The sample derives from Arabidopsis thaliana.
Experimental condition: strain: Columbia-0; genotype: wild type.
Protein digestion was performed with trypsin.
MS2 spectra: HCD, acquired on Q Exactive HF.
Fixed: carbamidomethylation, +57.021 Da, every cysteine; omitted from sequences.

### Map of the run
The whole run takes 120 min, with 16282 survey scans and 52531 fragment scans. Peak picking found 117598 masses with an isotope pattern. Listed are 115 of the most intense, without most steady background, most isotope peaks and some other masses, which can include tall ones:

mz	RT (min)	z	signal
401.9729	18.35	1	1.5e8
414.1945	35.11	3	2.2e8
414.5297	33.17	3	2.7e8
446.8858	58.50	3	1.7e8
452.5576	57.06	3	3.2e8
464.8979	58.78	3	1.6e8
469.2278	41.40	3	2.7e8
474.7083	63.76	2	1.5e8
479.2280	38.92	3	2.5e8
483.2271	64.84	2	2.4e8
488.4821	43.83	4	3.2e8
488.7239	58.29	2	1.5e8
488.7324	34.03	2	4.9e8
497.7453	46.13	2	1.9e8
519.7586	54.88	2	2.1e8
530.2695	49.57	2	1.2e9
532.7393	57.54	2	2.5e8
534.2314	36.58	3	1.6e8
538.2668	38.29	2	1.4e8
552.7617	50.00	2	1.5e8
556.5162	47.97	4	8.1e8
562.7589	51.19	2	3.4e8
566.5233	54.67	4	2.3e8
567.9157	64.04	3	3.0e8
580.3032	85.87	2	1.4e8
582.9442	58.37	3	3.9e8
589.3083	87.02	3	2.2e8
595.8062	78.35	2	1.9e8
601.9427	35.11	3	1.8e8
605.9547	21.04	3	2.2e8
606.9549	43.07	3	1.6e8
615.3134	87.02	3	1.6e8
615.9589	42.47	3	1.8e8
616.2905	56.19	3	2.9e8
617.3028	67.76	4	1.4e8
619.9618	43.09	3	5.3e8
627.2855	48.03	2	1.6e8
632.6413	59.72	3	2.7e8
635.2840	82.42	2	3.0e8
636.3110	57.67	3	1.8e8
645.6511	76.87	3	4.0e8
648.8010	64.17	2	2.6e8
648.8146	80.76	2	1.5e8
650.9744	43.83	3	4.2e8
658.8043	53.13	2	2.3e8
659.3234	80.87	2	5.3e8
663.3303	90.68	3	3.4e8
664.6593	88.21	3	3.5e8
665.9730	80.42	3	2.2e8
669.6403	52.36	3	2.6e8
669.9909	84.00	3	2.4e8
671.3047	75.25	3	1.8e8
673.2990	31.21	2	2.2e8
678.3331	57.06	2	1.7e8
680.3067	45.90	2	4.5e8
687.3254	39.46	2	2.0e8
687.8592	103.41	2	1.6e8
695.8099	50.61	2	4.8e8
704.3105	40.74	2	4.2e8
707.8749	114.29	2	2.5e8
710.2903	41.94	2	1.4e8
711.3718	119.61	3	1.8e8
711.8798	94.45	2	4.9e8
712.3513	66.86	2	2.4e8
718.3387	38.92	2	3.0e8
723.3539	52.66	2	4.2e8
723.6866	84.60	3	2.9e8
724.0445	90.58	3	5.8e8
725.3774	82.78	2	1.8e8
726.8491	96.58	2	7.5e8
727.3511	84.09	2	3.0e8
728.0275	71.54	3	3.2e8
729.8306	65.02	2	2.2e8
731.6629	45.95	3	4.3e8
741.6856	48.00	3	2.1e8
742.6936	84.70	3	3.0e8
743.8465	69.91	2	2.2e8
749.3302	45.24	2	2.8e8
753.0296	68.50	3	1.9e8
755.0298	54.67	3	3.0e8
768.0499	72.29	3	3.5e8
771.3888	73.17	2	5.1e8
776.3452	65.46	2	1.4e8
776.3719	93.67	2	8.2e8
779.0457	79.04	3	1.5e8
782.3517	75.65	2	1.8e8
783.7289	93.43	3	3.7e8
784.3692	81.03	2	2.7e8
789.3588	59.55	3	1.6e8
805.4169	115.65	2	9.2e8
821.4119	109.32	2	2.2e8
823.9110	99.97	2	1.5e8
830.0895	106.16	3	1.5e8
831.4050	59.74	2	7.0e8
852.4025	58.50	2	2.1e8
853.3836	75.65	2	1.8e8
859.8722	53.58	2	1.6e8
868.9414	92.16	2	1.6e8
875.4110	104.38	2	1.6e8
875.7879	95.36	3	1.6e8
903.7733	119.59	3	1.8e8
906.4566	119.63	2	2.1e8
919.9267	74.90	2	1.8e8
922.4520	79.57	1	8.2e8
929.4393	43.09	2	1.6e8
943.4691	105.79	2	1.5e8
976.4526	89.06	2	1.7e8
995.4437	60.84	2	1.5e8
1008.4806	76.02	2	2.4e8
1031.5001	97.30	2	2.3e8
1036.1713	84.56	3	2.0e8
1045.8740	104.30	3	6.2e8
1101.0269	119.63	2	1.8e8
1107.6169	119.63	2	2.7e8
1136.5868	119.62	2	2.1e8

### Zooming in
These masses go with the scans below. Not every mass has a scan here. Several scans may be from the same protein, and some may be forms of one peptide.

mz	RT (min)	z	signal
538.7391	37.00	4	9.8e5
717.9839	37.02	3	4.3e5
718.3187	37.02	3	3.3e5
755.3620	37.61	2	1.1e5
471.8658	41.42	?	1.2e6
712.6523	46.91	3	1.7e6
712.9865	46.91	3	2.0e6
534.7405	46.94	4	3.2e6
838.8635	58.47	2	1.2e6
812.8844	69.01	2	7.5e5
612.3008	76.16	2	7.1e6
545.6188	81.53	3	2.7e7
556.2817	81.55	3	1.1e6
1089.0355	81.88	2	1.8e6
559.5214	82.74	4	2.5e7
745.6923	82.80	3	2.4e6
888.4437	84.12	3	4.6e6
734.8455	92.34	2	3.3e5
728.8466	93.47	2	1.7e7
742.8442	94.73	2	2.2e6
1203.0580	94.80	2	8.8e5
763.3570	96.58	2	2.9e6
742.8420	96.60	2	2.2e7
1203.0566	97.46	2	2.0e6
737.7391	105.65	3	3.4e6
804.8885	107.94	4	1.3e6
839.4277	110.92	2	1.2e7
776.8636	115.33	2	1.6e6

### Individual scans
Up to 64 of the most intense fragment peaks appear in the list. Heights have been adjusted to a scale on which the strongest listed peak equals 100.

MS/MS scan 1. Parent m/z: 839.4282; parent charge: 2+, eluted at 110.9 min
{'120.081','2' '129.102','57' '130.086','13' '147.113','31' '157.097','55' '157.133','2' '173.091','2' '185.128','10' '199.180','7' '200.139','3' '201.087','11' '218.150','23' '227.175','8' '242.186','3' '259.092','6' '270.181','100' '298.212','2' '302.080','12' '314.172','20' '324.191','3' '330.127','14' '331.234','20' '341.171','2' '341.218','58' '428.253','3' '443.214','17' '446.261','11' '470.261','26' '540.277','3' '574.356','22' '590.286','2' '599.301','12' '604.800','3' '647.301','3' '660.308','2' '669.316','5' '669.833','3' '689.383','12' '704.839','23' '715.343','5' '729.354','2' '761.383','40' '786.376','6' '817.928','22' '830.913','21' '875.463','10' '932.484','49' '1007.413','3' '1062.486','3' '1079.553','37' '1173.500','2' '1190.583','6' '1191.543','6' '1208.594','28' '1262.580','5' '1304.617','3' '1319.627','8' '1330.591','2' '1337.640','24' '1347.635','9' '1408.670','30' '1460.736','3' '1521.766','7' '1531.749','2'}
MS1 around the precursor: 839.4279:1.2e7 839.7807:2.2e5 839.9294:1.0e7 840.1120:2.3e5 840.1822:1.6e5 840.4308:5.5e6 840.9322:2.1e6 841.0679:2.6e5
Possible peptides:
1. (+43.01)-ILAEEFGWDKDLAK (very likely, 90%)
Source protein: Elongation factor 2 (LOS1, Q9ASR1)
Annotated peaks: b2 at 270.18, b3 at 341.22, a1 at 129.10, b1 at 157.10, y8 at 932.48, y13++ at 761.38, y9 at 1079.55, y1 at 147.11, y12 at 1408.67, y10 at 1208.59, b4 at 470.26, y11 at 1337.64, y12++ at 704.84, y2 at 218.15, y5 at 574.36, p-NH3++ at 830.91, int. LAE at 314.17, y3 at 331.23, int. LAEE at 443.21, int. AEE at 330.13, y1-NH3 at 130.09, y6 at 689.38, b5 at 599.30, int. AE at 201.09, y4 at 446.26, y7 at 875.46, int. LA at 185.13, b11 at 1347.64, y11-H2O at 1319.63, y13 at 1521.77, int. EE at 259.09, y10-H2O at 1190.58, y11++ at 669.32, y10++ at 604.80, y9++ at 540.28, a2 at 242.19, y2-H2O at 200.14, y4-H2O at 428.25, int. LA-CO at 157.13, imm. F at 120.08, b13 at 1531.75, int. AE-CO at 173.09, b11-NH3 at 1330.59

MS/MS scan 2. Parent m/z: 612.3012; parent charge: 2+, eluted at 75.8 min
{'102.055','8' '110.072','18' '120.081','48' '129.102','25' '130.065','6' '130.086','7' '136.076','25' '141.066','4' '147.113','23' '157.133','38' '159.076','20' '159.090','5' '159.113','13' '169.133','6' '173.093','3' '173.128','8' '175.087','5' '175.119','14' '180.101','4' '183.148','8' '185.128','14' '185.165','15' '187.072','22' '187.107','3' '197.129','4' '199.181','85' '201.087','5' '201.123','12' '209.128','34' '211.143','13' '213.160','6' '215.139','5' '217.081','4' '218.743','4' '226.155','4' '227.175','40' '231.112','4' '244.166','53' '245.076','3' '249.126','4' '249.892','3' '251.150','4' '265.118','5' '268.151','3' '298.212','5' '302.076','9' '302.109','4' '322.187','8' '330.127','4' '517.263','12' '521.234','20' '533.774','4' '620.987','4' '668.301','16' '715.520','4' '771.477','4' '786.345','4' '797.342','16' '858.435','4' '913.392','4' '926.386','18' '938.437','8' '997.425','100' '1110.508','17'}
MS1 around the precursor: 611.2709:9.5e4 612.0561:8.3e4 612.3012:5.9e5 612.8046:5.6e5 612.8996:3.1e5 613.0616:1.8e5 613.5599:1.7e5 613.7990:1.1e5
Possible peptides:
1. ILAEEFGW(+15.99)DK (likely, 70%)
2. something unlisted (long shot, 30%)
Source protein: Elongation factor 2 (LOS1, Q9ASR1), if the peptide is right
Annotated peaks: y8 at 997.43, a2 at 199.18, imm. F at 120.08, b2 at 227.18, int. LA-CO at 157.13, y1-H2O at 129.10, y1 at 147.11, y4 at 521.23, y7 at 926.39, y9 at 1110.51, y6 at 797.34, y5 at 668.30, int. LA at 185.13, imm. E at 102.06, y1-NH3 at 130.09, imm. W at 159.09, int. AE at 201.09, b3 at 298.21, int. AEE at 330.13, int. AE-CO at 173.09

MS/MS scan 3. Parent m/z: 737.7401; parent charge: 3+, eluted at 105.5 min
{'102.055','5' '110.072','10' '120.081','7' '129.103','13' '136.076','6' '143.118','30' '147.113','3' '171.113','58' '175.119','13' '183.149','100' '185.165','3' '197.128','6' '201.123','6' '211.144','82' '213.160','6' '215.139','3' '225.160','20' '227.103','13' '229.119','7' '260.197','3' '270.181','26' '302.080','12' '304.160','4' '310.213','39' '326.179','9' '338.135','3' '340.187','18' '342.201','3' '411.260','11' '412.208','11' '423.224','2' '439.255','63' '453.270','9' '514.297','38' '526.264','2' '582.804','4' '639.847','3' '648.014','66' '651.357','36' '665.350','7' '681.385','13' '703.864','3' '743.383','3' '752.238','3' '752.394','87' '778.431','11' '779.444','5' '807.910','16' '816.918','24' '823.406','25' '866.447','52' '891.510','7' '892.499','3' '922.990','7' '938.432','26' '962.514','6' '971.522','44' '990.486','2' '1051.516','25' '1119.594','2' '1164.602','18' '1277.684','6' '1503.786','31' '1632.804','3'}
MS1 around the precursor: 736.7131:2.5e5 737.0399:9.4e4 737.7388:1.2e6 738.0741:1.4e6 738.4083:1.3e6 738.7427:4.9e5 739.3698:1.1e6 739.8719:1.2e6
Possible peptides:
1. GLVPIVEPEILLDGDHPIER (near certain, 99%)
Source protein: Fructose-bisphosphate aldolase 3, chloroplastic (FBA3, Q9ZU52)
Annotated peaks: int. PI-CO at 183.15, y13++ at 752.39, int. PI at 211.14, y17+++ at 648.01, int. PIVE at 439.26, b2 at 171.11, y15++ at 866.45, y17++ at 971.52, int. LVP at 310.21, y4 at 514.30, y5 at 651.36, y13 at 1503.79, a2 at 143.12, b3 at 270.18, y8 at 938.43, y7 at 823.41, y9 at 1051.52, y14++ at 816.92, y10 at 1164.60, int. PEI at 340.19, y14-H2O++ at 807.91, int. EP at 227.10, int. PEILLD at 681.39, y1 at 175.12, y7++ at 412.21, imm. H at 110.07, y5++ at 326.18, int. PEIL at 453.27, y16++ at 922.99, int. PIVEPE at 665.35, int. VE at 229.12, int. VE-CO at 201.12, int. VP at 197.13, y11 at 1277.68, int. LV at 213.16, y17-H2O++ at 962.51, imm. E at 102.06, y2 at 304.16, y10++ at 582.80, int. LV-CO at 185.17, int. IVE at 342.20, y12++ at 703.86, y13-H2O++ at 743.38, y9++ at 526.26

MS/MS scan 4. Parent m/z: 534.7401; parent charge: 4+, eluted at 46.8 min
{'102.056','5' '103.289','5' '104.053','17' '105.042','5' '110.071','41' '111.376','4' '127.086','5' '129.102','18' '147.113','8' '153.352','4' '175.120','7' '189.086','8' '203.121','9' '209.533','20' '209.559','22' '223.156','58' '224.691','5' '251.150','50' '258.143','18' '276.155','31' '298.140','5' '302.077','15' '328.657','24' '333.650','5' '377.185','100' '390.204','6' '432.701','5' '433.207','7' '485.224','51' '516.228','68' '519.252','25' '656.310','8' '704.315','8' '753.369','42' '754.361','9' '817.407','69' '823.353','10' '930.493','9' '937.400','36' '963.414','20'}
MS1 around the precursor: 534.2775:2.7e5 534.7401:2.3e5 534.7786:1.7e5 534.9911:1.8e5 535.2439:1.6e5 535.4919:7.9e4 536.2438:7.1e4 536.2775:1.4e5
Possible peptides:
1. GAVHLDDDNMVSEPHETNR (very likely, 90%)
Source protein: Cystatin/monellin superfamily protein (MUG13.8, Q9FF68)
Annotated peaks: y6++ at 377.19, int. HL-CO at 223.16, y8++ at 485.22, int. HL at 251.15, y6 at 753.37, imm. H at 110.07, b9 at 937.40, y4 at 519.25, y5++ at 328.66, imm. M at 104.05, b8 at 823.35, y5 at 656.31, y1 at 175.12, y3 at 390.20, imm. E at 102.06, y7-H2O++ at 432.70

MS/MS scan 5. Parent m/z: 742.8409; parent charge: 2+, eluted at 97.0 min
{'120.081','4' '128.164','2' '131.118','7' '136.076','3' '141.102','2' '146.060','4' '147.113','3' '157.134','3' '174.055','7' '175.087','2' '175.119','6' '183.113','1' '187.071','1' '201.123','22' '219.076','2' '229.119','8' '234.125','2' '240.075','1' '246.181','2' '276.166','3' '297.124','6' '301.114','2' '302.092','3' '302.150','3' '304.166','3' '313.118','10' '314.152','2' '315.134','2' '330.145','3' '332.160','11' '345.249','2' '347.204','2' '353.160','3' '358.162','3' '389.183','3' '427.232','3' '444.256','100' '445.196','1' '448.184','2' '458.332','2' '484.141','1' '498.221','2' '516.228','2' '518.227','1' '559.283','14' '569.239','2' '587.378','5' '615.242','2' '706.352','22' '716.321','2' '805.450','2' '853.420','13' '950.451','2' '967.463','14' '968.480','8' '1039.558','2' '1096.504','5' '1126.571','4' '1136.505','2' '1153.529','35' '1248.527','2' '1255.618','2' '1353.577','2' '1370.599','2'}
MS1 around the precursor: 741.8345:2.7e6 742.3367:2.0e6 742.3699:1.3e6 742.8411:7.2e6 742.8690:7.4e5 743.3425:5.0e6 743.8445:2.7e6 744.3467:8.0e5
Possible peptides:
1. LW(+31.99)GENFFDPATR (very likely, 90%)
Source protein: Elongation factor 2 (LOS1, Q9ASR1)
Annotated peaks: y4 at 444.26, y10 at 1153.53, y6 at 706.35, y8 at 967.46, y5 at 559.28, y7 at 853.42, b2 at 332.16, y1 at 175.12, y9 at 1096.50, imm. F at 120.08, a2 at 304.17, y2 at 276.17, y4-NH3 at 427.23, b3 at 389.18, y10-NH3 at 1136.51, int. GEN at 301.11, y11-H2O at 1353.58, b5-NH3 at 615.24, y3 at 347.20, b2-H2O at 314.15, int. GENF at 448.18, int. GE at 187.07, b4 at 518.23

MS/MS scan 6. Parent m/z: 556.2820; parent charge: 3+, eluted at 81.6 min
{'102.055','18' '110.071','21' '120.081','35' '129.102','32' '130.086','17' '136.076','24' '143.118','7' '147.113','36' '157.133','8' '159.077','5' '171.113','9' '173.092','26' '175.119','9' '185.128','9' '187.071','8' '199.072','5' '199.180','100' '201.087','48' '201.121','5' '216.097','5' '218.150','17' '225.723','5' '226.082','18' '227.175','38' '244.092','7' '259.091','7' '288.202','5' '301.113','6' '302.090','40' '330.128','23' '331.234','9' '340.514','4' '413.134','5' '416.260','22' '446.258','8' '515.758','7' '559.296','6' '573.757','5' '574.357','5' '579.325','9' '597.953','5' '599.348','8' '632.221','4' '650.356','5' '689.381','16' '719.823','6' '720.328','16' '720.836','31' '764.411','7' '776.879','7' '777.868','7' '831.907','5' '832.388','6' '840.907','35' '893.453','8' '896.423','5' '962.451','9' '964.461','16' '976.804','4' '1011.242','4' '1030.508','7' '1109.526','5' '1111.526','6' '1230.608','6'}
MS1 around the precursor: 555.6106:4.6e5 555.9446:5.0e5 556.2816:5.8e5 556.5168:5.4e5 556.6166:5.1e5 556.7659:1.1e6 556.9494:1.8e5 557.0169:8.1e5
Compared with scan 1, this peptide measures about 11.02 Da lighter. The peaks in common include that scan's y1, y2, y3, y4, y5 and y6.
Possible peptides:
1. ILAEEFGW(+31.99)DKDLAK (very likely, 90%)
Source protein: Elongation factor 2 (LOS1, Q9ASR1)
Annotated peaks: a2 at 199.18, b2 at 227.18, y1 at 147.11, imm. F at 120.08, y1-H2O at 129.10, y12++ at 720.84, int. AEE at 330.13, imm. E at 102.06, y2 at 218.15, y1-NH3 at 130.09, y6 at 689.38, y8 at 964.46, y3 at 331.23, y4 at 446.26, y2-NH3 at 201.12, y5 at 574.36

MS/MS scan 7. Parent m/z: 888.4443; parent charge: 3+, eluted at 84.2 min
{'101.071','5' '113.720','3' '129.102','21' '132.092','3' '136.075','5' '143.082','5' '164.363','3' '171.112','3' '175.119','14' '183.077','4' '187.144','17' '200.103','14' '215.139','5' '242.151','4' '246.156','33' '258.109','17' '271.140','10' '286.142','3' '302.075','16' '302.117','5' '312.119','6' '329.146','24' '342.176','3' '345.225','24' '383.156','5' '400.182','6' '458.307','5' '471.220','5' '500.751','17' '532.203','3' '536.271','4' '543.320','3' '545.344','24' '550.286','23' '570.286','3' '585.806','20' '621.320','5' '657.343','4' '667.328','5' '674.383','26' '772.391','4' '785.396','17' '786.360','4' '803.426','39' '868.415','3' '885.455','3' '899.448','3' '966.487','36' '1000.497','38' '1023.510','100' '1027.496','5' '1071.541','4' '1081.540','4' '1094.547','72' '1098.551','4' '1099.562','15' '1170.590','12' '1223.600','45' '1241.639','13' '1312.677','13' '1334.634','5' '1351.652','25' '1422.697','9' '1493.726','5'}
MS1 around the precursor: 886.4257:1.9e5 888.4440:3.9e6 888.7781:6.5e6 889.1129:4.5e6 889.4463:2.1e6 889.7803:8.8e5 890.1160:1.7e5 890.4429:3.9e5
Possible peptides:
1. TIKAENDLDVAAAQEAGYEESLVAR (near certain, 99%)
Source protein: Delta-1-pyrroline-5-carboxylate synthase B (P5CSB, P54888)
Annotated peaks: y9 at 1023.51, y10 at 1094.55, y11 at 1223.60, y7 at 803.43, b9 at 1000.50, y8 at 966.49, y2 at 246.16, y6 at 674.38, y12 at 1351.65, y3 at 345.23, int. AQE at 329.15, y5 at 545.34, b10++ at 550.29, b11++ at 585.81, b15++ at 785.40, int. QE at 258.11, b9++ at 500.75, a2 at 187.14, b10 at 1099.56, y1 at 175.12, int. AQ at 200.10, b13 at 1312.68, b12 at 1241.64, b11 at 1170.59, int. AAQ at 271.14, y13 at 1422.70, int. AAQE at 400.18, y12-NH3 at 1334.63, b12++ at 621.32, b2 at 215.14, y4 at 458.31, y14 at 1493.73, y12-H2O++ at 667.33, int. AA at 143.08, imm. Y at 136.08, imm. Q at 101.07, b7 at 772.39, int. VAA at 242.15, int. DVA at 286.14, int. VA at 171.11, int. AAAQ at 342.18

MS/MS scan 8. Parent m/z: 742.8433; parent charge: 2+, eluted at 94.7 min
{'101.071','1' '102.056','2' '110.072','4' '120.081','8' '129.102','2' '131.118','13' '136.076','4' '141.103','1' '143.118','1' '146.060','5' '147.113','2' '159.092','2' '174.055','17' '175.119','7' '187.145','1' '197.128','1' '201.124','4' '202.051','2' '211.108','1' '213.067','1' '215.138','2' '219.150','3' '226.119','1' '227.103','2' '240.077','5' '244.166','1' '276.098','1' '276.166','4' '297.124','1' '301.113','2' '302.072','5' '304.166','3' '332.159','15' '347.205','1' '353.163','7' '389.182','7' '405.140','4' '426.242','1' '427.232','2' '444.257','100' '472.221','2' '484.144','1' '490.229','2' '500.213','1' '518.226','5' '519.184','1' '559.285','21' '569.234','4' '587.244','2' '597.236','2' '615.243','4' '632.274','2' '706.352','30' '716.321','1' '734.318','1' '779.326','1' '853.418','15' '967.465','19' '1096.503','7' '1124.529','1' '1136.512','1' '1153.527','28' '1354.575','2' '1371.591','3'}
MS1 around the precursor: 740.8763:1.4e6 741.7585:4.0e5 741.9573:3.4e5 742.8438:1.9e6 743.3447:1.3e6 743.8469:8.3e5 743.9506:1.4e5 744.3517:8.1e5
The same precursor as scan 5, but 2 min earlier. Recurring here: scan 5's y3, y4, y5, y6, y7, y8, y9 and y10.
Possible peptides:
1. LW(+31.99)GENFFDPATR (very likely, 90%)
Source protein: Elongation factor 2 (LOS1, Q9ASR1)
Annotated peaks: y4 at 444.26, y6 at 706.35, y10 at 1153.53, y5 at 559.29, y8 at 967.47, b2 at 332.16, y7 at 853.42, imm. F at 120.08, y9 at 1096.50, y1 at 175.12, b3 at 389.18, b4 at 518.23, b5-NH3 at 615.24, y2 at 276.17, int. W(+31.99)GE at 405.14, a2 at 304.17, y11 at 1371.59, int. GEN at 301.11, imm. W at 159.09, a4 at 490.23, b5 at 632.27, imm. E at 102.06, y4-NH3 at 427.23, y11-NH3 at 1354.58, y3 at 347.21, b6 at 779.33, int. W(+31.99)GEN at 519.18, int. W(+31.99)G at 276.10, y10-NH3 at 1136.51, y4-H2O at 426.24, b4-H2O at 500.21

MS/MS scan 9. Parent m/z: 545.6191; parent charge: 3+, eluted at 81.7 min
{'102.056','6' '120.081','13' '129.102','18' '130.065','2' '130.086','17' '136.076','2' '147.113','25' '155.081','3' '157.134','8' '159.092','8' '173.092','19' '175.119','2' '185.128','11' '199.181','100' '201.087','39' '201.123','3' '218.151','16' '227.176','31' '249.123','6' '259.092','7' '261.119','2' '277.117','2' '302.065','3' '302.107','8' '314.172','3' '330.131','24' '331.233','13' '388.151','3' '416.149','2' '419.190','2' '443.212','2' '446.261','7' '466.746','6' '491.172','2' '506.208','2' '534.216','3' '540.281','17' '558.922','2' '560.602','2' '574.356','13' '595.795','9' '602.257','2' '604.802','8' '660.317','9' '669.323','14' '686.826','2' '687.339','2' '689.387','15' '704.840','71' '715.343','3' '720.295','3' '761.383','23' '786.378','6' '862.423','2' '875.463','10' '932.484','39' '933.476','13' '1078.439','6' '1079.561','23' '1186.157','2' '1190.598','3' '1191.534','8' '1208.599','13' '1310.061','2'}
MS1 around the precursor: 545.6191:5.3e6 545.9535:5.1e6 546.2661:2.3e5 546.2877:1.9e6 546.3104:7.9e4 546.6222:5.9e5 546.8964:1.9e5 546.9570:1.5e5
Against scan 6, this peptide measures about 31.99 Da lighter. Recurring here: that scan's b2, y1, y2, y3, y4, y5 and y6. Moved by the same mass, divided by the ion's charge: that scan's y8 to 932.48, y12++ to 704.84.
Possible peptides:
1. ILAEEFGWDKDLAK (near certain, 99%)
Source protein: Elongation factor 2 (LOS1, Q9ASR1)
Annotated peaks: a2 at 199.18, y12++ at 704.84, int. AE at 201.09, y8 at 932.48, b2 at 227.18, y1 at 147.11, int. AEE at 330.13, y9 at 1079.56, y13++ at 761.38, int. AE-CO at 173.09, y1-H2O at 129.10, y9++ at 540.28, y1-NH3 at 130.09, y2 at 218.15, y6 at 689.39, y11++ at 669.32, y3 at 331.23, imm. F at 120.08, y5 at 574.36, y10 at 1208.60, int. LA at 185.13, y7 at 875.46, y10-H2O++ at 595.80, y11-H2O++ at 660.32, y10++ at 604.80, int. LA-CO at 157.13, imm. W at 159.09, y4 at 446.26, int. EE at 259.09, y8++ at 466.75, imm. E at 102.06, int. EF-CO at 249.12, y2-NH3 at 201.12, int. LAE at 314.17, int. LAEE at 443.21, int. FGWD at 506.21, int. EF at 277.12

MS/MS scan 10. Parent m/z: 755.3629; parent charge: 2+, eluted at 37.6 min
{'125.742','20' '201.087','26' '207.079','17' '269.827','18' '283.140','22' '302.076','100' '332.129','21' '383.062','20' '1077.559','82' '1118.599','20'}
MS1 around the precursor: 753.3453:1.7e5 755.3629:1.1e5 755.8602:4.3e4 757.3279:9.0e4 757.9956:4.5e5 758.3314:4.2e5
Possible peptides:
1. EAMTPLSEFEDKL (very likely, 90%)
Source protein: Elongation factor 2 (LOS1, Q9ASR1)
Annotated peaks: y9 at 1077.56, b2 at 201.09, b3 at 332.13

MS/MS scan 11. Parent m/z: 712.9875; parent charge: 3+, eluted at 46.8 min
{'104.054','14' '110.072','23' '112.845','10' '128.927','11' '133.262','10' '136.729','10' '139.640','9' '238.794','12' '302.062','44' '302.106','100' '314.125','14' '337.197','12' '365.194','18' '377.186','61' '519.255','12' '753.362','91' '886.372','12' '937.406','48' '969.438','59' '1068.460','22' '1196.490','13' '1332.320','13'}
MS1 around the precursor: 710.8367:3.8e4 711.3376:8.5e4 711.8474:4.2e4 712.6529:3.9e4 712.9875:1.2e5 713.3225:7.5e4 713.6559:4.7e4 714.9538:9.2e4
Possible peptides:
1. GAVHLDDDNMVSEPHETNR isolated at M+1 (very likely, 90%)
Source protein: Cystatin/monellin superfamily protein (MUG13.8, Q9FF68)
Annotated peaks: y6 at 753.36, y6++ at 377.19, y8 at 969.44, b9 at 937.41, imm. H at 110.07, b10 at 1068.46, b4 at 365.19, imm. M at 104.05, y15++ at 886.37, y4 at 519.26, a4 at 337.20

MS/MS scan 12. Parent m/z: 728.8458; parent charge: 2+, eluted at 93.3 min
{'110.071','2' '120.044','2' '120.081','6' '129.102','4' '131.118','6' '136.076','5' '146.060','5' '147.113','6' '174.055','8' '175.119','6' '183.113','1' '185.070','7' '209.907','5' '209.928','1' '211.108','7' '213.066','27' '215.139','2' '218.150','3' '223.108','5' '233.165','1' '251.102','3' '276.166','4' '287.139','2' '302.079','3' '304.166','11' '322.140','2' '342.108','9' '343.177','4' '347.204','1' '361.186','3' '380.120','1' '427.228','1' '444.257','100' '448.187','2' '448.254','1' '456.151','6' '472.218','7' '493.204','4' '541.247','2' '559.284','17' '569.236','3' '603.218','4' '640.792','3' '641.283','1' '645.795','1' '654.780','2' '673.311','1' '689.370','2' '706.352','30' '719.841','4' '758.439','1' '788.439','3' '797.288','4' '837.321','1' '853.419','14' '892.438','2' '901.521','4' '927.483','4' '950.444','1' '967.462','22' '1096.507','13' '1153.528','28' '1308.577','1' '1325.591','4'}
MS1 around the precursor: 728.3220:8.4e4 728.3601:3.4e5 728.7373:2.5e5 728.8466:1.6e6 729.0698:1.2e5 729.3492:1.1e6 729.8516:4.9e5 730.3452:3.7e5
Relative to scan 5, this peptide measures about 27.99 Da lighter. Recurring here: scan 5's y3, y4, y5, y6, y7, y8, y9 and y10. Shifted by that mass: that scan's b2 to 304.17, b3 to 361.19.
Possible peptides:
1. LW(+3.99)GENFFDPATR (very likely, 90%)
Source protein: Elongation factor 2 (LOS1, Q9ASR1)
Annotated peaks: y4 at 444.26, y6 at 706.35, y10 at 1153.53, y8 at 967.46, y5 at 559.28, y7 at 853.42, y9 at 1096.51, b2 at 304.17, b4-H2O at 472.22, imm. F at 120.08, y1 at 175.12, p-H2O++ at 719.84, y2 at 276.17, b3-H2O at 343.18, y11-H2O at 1325.59, b3 at 361.19, y8-NH3 at 950.44, y4-NH3 at 427.23, y3 at 347.20

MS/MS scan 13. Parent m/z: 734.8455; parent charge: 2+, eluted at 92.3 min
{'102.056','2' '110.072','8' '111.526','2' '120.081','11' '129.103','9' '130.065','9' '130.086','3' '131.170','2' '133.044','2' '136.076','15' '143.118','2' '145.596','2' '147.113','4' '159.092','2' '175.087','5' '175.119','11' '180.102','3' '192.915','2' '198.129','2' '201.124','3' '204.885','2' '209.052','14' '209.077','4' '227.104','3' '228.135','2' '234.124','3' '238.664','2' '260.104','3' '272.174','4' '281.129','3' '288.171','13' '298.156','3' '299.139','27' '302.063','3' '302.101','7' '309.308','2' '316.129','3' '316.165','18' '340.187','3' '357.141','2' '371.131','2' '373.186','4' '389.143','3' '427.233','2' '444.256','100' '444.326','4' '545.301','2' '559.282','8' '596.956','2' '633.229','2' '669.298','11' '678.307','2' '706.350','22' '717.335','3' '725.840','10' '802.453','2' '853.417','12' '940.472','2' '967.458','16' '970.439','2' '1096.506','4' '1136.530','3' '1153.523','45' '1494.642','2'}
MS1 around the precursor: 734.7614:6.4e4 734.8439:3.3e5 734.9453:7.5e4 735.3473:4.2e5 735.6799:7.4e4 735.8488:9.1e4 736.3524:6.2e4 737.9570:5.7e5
Against scan 12, this peptide measures about 12.00 Da heavier. Shared peaks include that scan's y1, y4, y5, y6, y7, y8, y9 and y10. Shifted by that mass: scan 12's b2 to 316.17, b3 to 373.19.
Possible peptides:
1. LW(+15.99)GENFFDPATR (very likely, 90%)
Source protein: Elongation factor 2 (LOS1, Q9ASR1)
Annotated peaks: y4 at 444.26, y10 at 1153.52, y6 at 706.35, b2 at 316.17, y8 at 967.46, a2 at 288.17, y7 at 853.42, imm. F at 120.08, y1 at 175.12, y11-H2O++ at 669.30, p-H2O++ at 725.84, y5 at 559.28, b3 at 373.19, y9 at 1096.51, b2-H2O at 298.16, int. W(+15.99)G at 260.10, int. W(+15.99)GE at 389.14, imm. W at 159.09, y4-NH3 at 427.23, y11++ at 678.31, int. W(+15.99)GE-H2O at 371.13, imm. E at 102.06

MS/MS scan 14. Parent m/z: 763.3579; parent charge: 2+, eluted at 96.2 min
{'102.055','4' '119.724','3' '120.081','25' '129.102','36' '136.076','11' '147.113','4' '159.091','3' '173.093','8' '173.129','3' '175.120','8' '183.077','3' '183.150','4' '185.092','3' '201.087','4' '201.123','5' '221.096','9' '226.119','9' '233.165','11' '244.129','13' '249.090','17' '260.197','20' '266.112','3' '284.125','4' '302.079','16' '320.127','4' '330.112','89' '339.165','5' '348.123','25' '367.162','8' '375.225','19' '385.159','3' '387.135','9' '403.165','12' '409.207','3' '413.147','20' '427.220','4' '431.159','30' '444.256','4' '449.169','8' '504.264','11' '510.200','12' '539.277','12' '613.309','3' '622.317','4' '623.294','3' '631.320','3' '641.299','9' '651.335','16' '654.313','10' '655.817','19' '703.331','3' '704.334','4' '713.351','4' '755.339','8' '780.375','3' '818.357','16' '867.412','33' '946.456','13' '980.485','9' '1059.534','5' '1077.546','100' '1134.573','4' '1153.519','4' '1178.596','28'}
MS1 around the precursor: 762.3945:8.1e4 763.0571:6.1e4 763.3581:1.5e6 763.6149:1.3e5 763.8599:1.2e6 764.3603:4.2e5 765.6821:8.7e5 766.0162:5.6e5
Compared with scan 10, the neutral mass is about 15.99 Da heavier. The peaks in common include that scan's b2 and y9. Moved by the same mass: that scan's b3 to 348.12.
Possible peptides:
1. EAM(+15.99)TPLSEFEDKL (near certain, 99%)
Source protein: Elongation factor 2 (LOS1, Q9ASR1)
Annotated peaks: y9 at 1077.55, b3-H2O at 330.11, y7 at 867.41, b4-H2O at 431.16, y10 at 1178.60, b3 at 348.12, imm. F at 120.08, y2 at 260.20, y3 at 375.23, int. M(+15.99)T at 249.09, y5 at 651.34, int. DK at 244.13, y9++ at 539.28, y4 at 504.26, y11-H2O++ at 654.31, int. M(+15.99)T-CO at 221.10, b6-H2O at 641.30, y8 at 980.49, b4 at 449.17, a2 at 173.09, int. LS at 201.12, y9-H2O at 1059.53, b2 at 201.09, int. PLSE at 427.22, a1 at 102.06, b3-CH4SO at 284.13, a3 at 320.13, int. PLSEFE at 703.33, b2-H2O at 183.08, y6 at 780.38, int. LS-CO at 173.13

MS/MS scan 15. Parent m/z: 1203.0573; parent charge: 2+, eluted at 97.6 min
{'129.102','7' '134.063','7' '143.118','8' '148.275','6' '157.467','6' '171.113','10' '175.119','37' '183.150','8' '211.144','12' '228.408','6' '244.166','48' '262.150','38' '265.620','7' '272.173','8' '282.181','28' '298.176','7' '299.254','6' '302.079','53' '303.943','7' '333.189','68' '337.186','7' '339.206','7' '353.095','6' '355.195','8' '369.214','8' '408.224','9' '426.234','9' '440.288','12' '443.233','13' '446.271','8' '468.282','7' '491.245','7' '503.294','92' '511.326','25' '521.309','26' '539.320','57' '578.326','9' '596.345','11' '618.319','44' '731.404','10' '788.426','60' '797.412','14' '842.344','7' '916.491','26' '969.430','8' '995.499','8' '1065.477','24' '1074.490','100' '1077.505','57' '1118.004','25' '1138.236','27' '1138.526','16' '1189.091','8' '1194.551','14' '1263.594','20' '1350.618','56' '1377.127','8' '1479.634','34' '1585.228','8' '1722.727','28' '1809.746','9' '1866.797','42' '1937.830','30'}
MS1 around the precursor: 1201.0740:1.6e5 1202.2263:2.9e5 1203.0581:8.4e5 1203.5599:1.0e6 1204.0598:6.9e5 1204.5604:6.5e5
Possible peptides:
1. GLSPLAGSNEESWCQ(+0.98)GLDGLASR (near certain, 99%)
Source protein: Fructose-bisphosphate aldolase 3, chloroplastic (FBA3, Q9ZU52)
Annotated peaks: y20++ at 1074.49, y5 at 503.29, y3 at 333.19, y8 at 788.43, y10 at 1077.51, b6 at 539.32, y12 at 1350.62, y6 at 618.32, y17 at 1866.80, y2 at 262.15, y1 at 175.12, y13 at 1479.63, y18 at 1937.83, int. PLA at 282.18, y15 at 1722.73, b6-H2O at 521.31, y21++ at 1118.00, a6 at 511.33, y20-H2O++ at 1065.48, y11 at 1263.59, b9 at 797.41, p-NH3++ at 1194.55, int. PL at 211.14, a5 at 440.29, b7 at 596.35, y7 at 731.40, b2 at 171.11, b7-H2O at 578.33, int. PLAGS at 426.23, y16 at 1809.75, int. PL-CO at 183.15, a2 at 143.12, y4 at 446.27, y18++ at 969.43, int. SPLA at 369.21, b4 at 355.20, int. LSP at 298.18, b5 at 468.28, b4-H2O at 337.19

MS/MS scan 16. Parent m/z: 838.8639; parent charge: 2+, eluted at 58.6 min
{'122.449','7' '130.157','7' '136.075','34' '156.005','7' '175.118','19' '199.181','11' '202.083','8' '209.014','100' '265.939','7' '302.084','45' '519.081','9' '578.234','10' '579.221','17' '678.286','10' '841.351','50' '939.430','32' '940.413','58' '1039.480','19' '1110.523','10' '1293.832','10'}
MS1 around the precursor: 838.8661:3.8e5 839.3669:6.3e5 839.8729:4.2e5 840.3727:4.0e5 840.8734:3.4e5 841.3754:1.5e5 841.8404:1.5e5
Possible peptides: no peptide assigned

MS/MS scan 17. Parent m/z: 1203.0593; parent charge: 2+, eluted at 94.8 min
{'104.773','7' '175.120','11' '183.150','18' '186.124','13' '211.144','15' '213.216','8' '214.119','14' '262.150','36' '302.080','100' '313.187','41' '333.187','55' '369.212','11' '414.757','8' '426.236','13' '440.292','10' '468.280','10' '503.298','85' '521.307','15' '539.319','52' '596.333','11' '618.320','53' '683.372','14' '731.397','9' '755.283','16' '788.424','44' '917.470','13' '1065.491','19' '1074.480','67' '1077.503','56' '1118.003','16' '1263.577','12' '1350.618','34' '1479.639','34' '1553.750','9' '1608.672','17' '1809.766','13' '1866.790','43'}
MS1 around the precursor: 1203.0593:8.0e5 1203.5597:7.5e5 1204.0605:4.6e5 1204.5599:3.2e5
The same precursor as scan 15, but 3 min earlier. Recurring here: scan 15's y10, y11, y12, y13, y16, y17, y20++ and y21++.
Possible peptides:
1. GLSPLAGSNEESWCQ(+0.98)GLDGLASR (near certain, 99%)
Source protein: Fructose-bisphosphate aldolase 3, chloroplastic (FBA3, Q9ZU52)
Annotated peaks: y5 at 503.30, y20++ at 1074.48, y10 at 1077.50, y3 at 333.19, y6 at 618.32, b6 at 539.32, y8 at 788.42, y17 at 1866.79, y2 at 262.15, y12 at 1350.62, y13 at 1479.64, y20-H2O++ at 1065.49, int. PL-CO at 183.15, y14 at 1608.67, y21++ at 1118.00, int. PL at 211.14, b6-H2O at 521.31, b8 at 683.37, int. PLAGS at 426.24, y16 at 1809.77, y9 at 917.47, y11 at 1263.58, int. SPLA at 369.21, y1 at 175.12, b7 at 596.33, b5 at 468.28, y7 at 731.40

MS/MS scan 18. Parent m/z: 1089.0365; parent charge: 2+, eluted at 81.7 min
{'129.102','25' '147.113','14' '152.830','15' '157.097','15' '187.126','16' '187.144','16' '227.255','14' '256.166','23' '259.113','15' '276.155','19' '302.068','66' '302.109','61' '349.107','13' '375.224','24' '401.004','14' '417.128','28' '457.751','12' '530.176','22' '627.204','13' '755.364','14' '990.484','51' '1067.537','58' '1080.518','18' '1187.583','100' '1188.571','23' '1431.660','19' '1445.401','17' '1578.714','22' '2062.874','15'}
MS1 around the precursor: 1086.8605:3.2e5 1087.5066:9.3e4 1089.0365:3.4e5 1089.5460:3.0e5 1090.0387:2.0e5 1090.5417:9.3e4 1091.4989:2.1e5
Possible peptides:
1. (+43.01)-LVSQKFEDPAEGEDTLVEK (long shot, 35%)
2. something unlisted (likely, 65%)
Source protein: V-type proton ATPase catalytic subunit A (VHA-A, O23654), if the peptide is right
Annotated peaks: y11 at 1187.58, b8 at 990.48, a1 at 129.10, y3 at 375.22, b2 at 256.17, y14 at 1578.71, y2 at 276.16, y13 at 1431.66, p-NH3++ at 1080.52, b1 at 157.10, y1 at 147.11

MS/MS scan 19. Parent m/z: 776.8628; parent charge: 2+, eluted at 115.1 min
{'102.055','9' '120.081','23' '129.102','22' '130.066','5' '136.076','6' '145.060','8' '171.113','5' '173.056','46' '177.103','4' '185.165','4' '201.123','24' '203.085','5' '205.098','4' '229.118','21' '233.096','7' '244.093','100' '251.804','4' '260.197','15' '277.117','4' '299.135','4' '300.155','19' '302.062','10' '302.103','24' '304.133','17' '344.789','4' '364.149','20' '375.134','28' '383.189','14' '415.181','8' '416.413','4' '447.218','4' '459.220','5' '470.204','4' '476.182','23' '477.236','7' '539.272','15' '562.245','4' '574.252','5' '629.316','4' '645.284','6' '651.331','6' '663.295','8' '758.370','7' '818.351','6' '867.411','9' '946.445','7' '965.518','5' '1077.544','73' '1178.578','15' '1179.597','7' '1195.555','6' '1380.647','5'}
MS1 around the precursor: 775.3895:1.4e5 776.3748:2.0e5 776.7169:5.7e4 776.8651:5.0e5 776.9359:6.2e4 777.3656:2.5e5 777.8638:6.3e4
Compared with scan 10, this peptide measures about 43.00 Da heavier. The peaks in common include that scan's y9. Shifted by that mass: scan 10's b2 to 244.09, b3 to 375.13.
Possible peptides:
1. (+43.01)-EAMTPLSEFEDKL (very likely, 90%)
Source protein: Elongation factor 2 (LOS1, Q9ASR1)
Annotated peaks: b2 at 244.09, y9 at 1077.54, b1 at 173.06, b3 at 375.13, int. LS at 201.12, imm. F at 120.08, b4 at 476.18, int. SEF at 364.15, int. AMT at 304.13, y10 at 1178.58, y2 at 260.20, y9++ at 539.27, y7 at 867.41, imm. E at 102.06, a1 at 145.06, int. MT at 233.10, int. LSEF at 477.24, y5 at 651.33, int. AM at 203.09, y12 at 1380.65, int. MT-CO at 205.10, int. EF at 277.12

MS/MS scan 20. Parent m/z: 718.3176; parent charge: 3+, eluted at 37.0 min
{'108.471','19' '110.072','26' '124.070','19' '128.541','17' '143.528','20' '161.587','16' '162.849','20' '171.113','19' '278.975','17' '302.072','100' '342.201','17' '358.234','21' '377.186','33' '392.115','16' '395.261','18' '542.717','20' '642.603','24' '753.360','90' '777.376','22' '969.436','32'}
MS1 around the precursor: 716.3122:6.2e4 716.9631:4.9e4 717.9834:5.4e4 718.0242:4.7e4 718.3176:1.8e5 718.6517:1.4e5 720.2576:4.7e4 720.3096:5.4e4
Possible peptides:
1. GAVHLDDDNM(+15.99)VSEPHETNR isolated at M+1 (toss-up, 60%)
2. something unlisted (toss-up, 40%)
Source protein: Cystatin/monellin superfamily protein (MUG13.8, Q9FF68), if the peptide is right
Annotated peaks: y6 at 753.36, y6++ at 377.19, y8 at 969.44, imm. H at 110.07, b10++ at 542.72

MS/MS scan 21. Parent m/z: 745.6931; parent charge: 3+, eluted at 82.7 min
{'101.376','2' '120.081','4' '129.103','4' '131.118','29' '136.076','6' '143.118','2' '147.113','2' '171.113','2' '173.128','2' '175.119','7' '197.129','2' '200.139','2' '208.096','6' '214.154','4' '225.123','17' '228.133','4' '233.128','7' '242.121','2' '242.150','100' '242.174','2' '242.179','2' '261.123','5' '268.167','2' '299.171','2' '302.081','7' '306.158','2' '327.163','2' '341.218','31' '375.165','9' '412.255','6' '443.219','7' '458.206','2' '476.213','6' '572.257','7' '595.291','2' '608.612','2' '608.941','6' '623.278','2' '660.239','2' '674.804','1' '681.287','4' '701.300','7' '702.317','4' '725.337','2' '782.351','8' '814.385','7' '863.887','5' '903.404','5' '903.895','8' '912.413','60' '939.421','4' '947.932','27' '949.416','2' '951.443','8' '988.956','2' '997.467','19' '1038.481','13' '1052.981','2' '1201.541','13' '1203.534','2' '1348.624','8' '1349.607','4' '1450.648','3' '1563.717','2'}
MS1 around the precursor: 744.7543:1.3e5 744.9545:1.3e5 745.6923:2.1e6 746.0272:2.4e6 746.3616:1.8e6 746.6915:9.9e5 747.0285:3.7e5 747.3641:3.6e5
Possible peptides:
1. LQVAPYNTFYSHLEEHMR (near certain, 99%)
Source protein: TBCC domain-containing protein 1 (AXX17_At3g52470, A0A178VHF8)
Annotated peaks: b2 at 242.15, y14++ at 912.41, b3 at 341.22, y15++ at 947.93, y16++ at 997.47, b2-NH3 at 225.12, y9 at 1201.54, y8 at 1038.48, int. PYN at 375.17, y7 at 951.44, y10 at 1348.62, y12++ at 782.35, y14-NH3++ at 903.90, y5 at 701.30, int. PY-CO at 233.13, y3 at 443.22, y4 at 572.26, y6 at 814.39, y1 at 175.12, imm. Y at 136.08, b4 at 412.26, int. PYNT at 476.21, int. PY at 261.12, y14-H2O++ at 903.40, y13++ at 863.89, imm. F at 120.08, int. QV at 228.13, y15-NH3++ at 939.42, a2 at 214.15, y11++ at 725.34, y16-NH3++ at 988.96, int. QV-CO at 200.14, int. VA-CO at 143.12, int. PYNTF at 623.28, int. QVA at 299.17, y2 at 306.16, y12 at 1563.72, y17-NH3++ at 1052.98, int. VAP at 268.17, int. VA at 171.11, y10++ at 674.80

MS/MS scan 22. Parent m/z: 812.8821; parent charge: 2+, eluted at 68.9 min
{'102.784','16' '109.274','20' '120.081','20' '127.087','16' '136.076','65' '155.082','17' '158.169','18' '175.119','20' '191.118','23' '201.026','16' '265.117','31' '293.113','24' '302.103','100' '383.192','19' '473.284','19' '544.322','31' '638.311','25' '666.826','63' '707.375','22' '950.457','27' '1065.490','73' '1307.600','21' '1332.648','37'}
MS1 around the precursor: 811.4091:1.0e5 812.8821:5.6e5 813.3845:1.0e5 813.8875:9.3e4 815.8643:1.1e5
Possible peptides:
1. YEGPLDDQYANAIR (near certain, 99%)
Source protein: Elongation factor 2 (LOS1, Q9ASR1)
Annotated peaks: y9 at 1065.49, imm. Y at 136.08, y12++ at 666.83, y12 at 1332.65, y5 at 544.32, a2 at 265.12, y8 at 950.46, y11++ at 638.31, b2 at 293.11, y6 at 707.38, y1 at 175.12, int. GPLD at 383.19, y4 at 473.28, int. GP at 155.08, int. GP-CO at 127.09

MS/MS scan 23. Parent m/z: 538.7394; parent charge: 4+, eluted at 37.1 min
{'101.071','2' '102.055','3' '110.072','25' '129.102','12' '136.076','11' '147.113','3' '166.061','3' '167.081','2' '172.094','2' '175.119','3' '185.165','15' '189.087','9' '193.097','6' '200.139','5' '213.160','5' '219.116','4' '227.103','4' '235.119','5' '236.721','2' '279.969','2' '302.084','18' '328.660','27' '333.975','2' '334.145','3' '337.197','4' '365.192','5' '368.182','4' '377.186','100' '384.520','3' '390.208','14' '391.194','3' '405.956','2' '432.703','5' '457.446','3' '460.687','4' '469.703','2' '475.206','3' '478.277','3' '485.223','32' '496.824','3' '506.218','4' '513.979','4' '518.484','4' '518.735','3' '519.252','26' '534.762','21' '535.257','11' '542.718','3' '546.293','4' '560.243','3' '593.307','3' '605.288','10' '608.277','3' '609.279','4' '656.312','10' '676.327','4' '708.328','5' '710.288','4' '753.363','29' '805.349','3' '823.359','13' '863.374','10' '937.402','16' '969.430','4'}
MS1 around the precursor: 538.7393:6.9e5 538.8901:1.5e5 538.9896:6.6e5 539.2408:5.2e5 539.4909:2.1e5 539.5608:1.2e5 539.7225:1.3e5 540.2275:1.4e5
Against scan 4, the neutral mass is about 16.00 Da heavier. Recurring here: scan 4's y1, y3, y4, y5, y5++, y6, y6++ and y8++.
Possible peptides:
1. GAVHLDDDNM(+15.99)VSEPHETNR (near certain, 99%)
Source protein: Cystatin/monellin superfamily protein (MUG13.8, Q9FF68)
Annotated peaks: y6++ at 377.19, y8++ at 485.22, y6 at 753.36, y5++ at 328.66, y4 at 519.25, imm. H at 110.07, y9++ at 534.76, b9 at 937.40, y3 at 390.21, b8 at 823.36, y5 at 656.31, y7-H2O++ at 432.70, int. PH at 235.12, a3 at 200.14, b4 at 365.19, b7 at 708.33, a4 at 337.20, b9-NH3++ at 460.69, y6-H2O++ at 368.18, int. EP at 227.10, y8 at 969.43, y1 at 175.12, b10++ at 542.72, imm. E at 102.06, y10++ at 608.28, b8-H2O at 805.35, b6 at 593.31, int. M(+15.99)VS at 334.15, b5 at 478.28, a2 at 101.07

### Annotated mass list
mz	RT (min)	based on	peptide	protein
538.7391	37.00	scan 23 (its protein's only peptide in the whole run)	GAVHLDDDNM(+15.99)VSEPHETNR	MUG13.8 (rests on one peptide)
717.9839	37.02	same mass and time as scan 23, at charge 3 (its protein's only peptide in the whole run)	GAVHLDDDNM(+15.99)VSEPHETNR	MUG13.8 (rests on one peptide)
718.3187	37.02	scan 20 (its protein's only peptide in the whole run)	GAVHLDDDNM(+15.99)VSEPHETNR isolated at M+1 (uncertain)	MUG13.8, if the peptide is right (rests on one peptide)
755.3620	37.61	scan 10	EAMTPLSEFEDKL	LOS1
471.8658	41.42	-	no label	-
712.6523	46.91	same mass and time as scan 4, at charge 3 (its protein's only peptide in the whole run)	GAVHLDDDNMVSEPHETNR	MUG13.8 (rests on one peptide)
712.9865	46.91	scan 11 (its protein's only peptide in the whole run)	GAVHLDDDNMVSEPHETNR isolated at M+1	MUG13.8 (rests on one peptide)
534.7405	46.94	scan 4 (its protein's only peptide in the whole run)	GAVHLDDDNMVSEPHETNR	MUG13.8 (rests on one peptide)
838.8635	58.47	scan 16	no label	-
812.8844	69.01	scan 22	YEGPLDDQYANAIR	LOS1
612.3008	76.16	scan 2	ILAEEFGW(+15.99)DK (uncertain)	LOS1, if the peptide is right
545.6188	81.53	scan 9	ILAEEFGWDKDLAK	LOS1
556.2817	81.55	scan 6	ILAEEFGW(+31.99)DKDLAK	LOS1
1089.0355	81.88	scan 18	(+43.01)-LVSQKFEDPAEGEDTLVEK (only a guess)	VHA-A, if the peptide is right
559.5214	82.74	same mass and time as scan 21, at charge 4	LQVAPYNTFYSHLEEHMR	TBCC domain-containing protein 1 (A0A178VHF8)
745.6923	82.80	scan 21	LQVAPYNTFYSHLEEHMR	TBCC domain-containing protein 1 (A0A178VHF8)
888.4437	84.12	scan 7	TIKAENDLDVAAAQEAGYEESLVAR	P5CSB
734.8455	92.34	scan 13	LW(+15.99)GENFFDPATR	LOS1
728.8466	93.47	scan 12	LW(+3.99)GENFFDPATR	LOS1
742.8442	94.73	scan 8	LW(+31.99)GENFFDPATR	LOS1
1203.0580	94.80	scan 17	GLSPLAGSNEESWCQ(+0.98)GLDGLASR	FBA3
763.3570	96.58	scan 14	EAM(+15.99)TPLSEFEDKL	LOS1
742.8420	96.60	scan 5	LW(+31.99)GENFFDPATR	LOS1
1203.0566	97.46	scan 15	GLSPLAGSNEESWCQ(+0.98)GLDGLASR	FBA3
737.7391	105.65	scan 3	GLVPIVEPEILLDGDHPIER	FBA3
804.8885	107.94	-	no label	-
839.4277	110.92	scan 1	(+43.01)-ILAEEFGWDKDLAK	LOS1
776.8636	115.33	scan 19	(+43.01)-EAMTPLSEFEDKL	LOS1

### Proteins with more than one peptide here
- Scans 1, 5, 6, 8, 9, 10, 12, 13, 14, 19 and 22: 4 peptides of Elongation factor 2 (LOS1, Q9ASR1). These scans cover residues 244-255, 355-368, 619-632 and 831-843 of its 843 residues. Scan 2 may belong here too.
- Scans 3, 15 and 17: 2 peptides of Fructose-bisphosphate aldolase 3, chloroplastic (FBA3, Q9ZU52). These scans cover residues 143-165 and 212-231 of its 391 residues.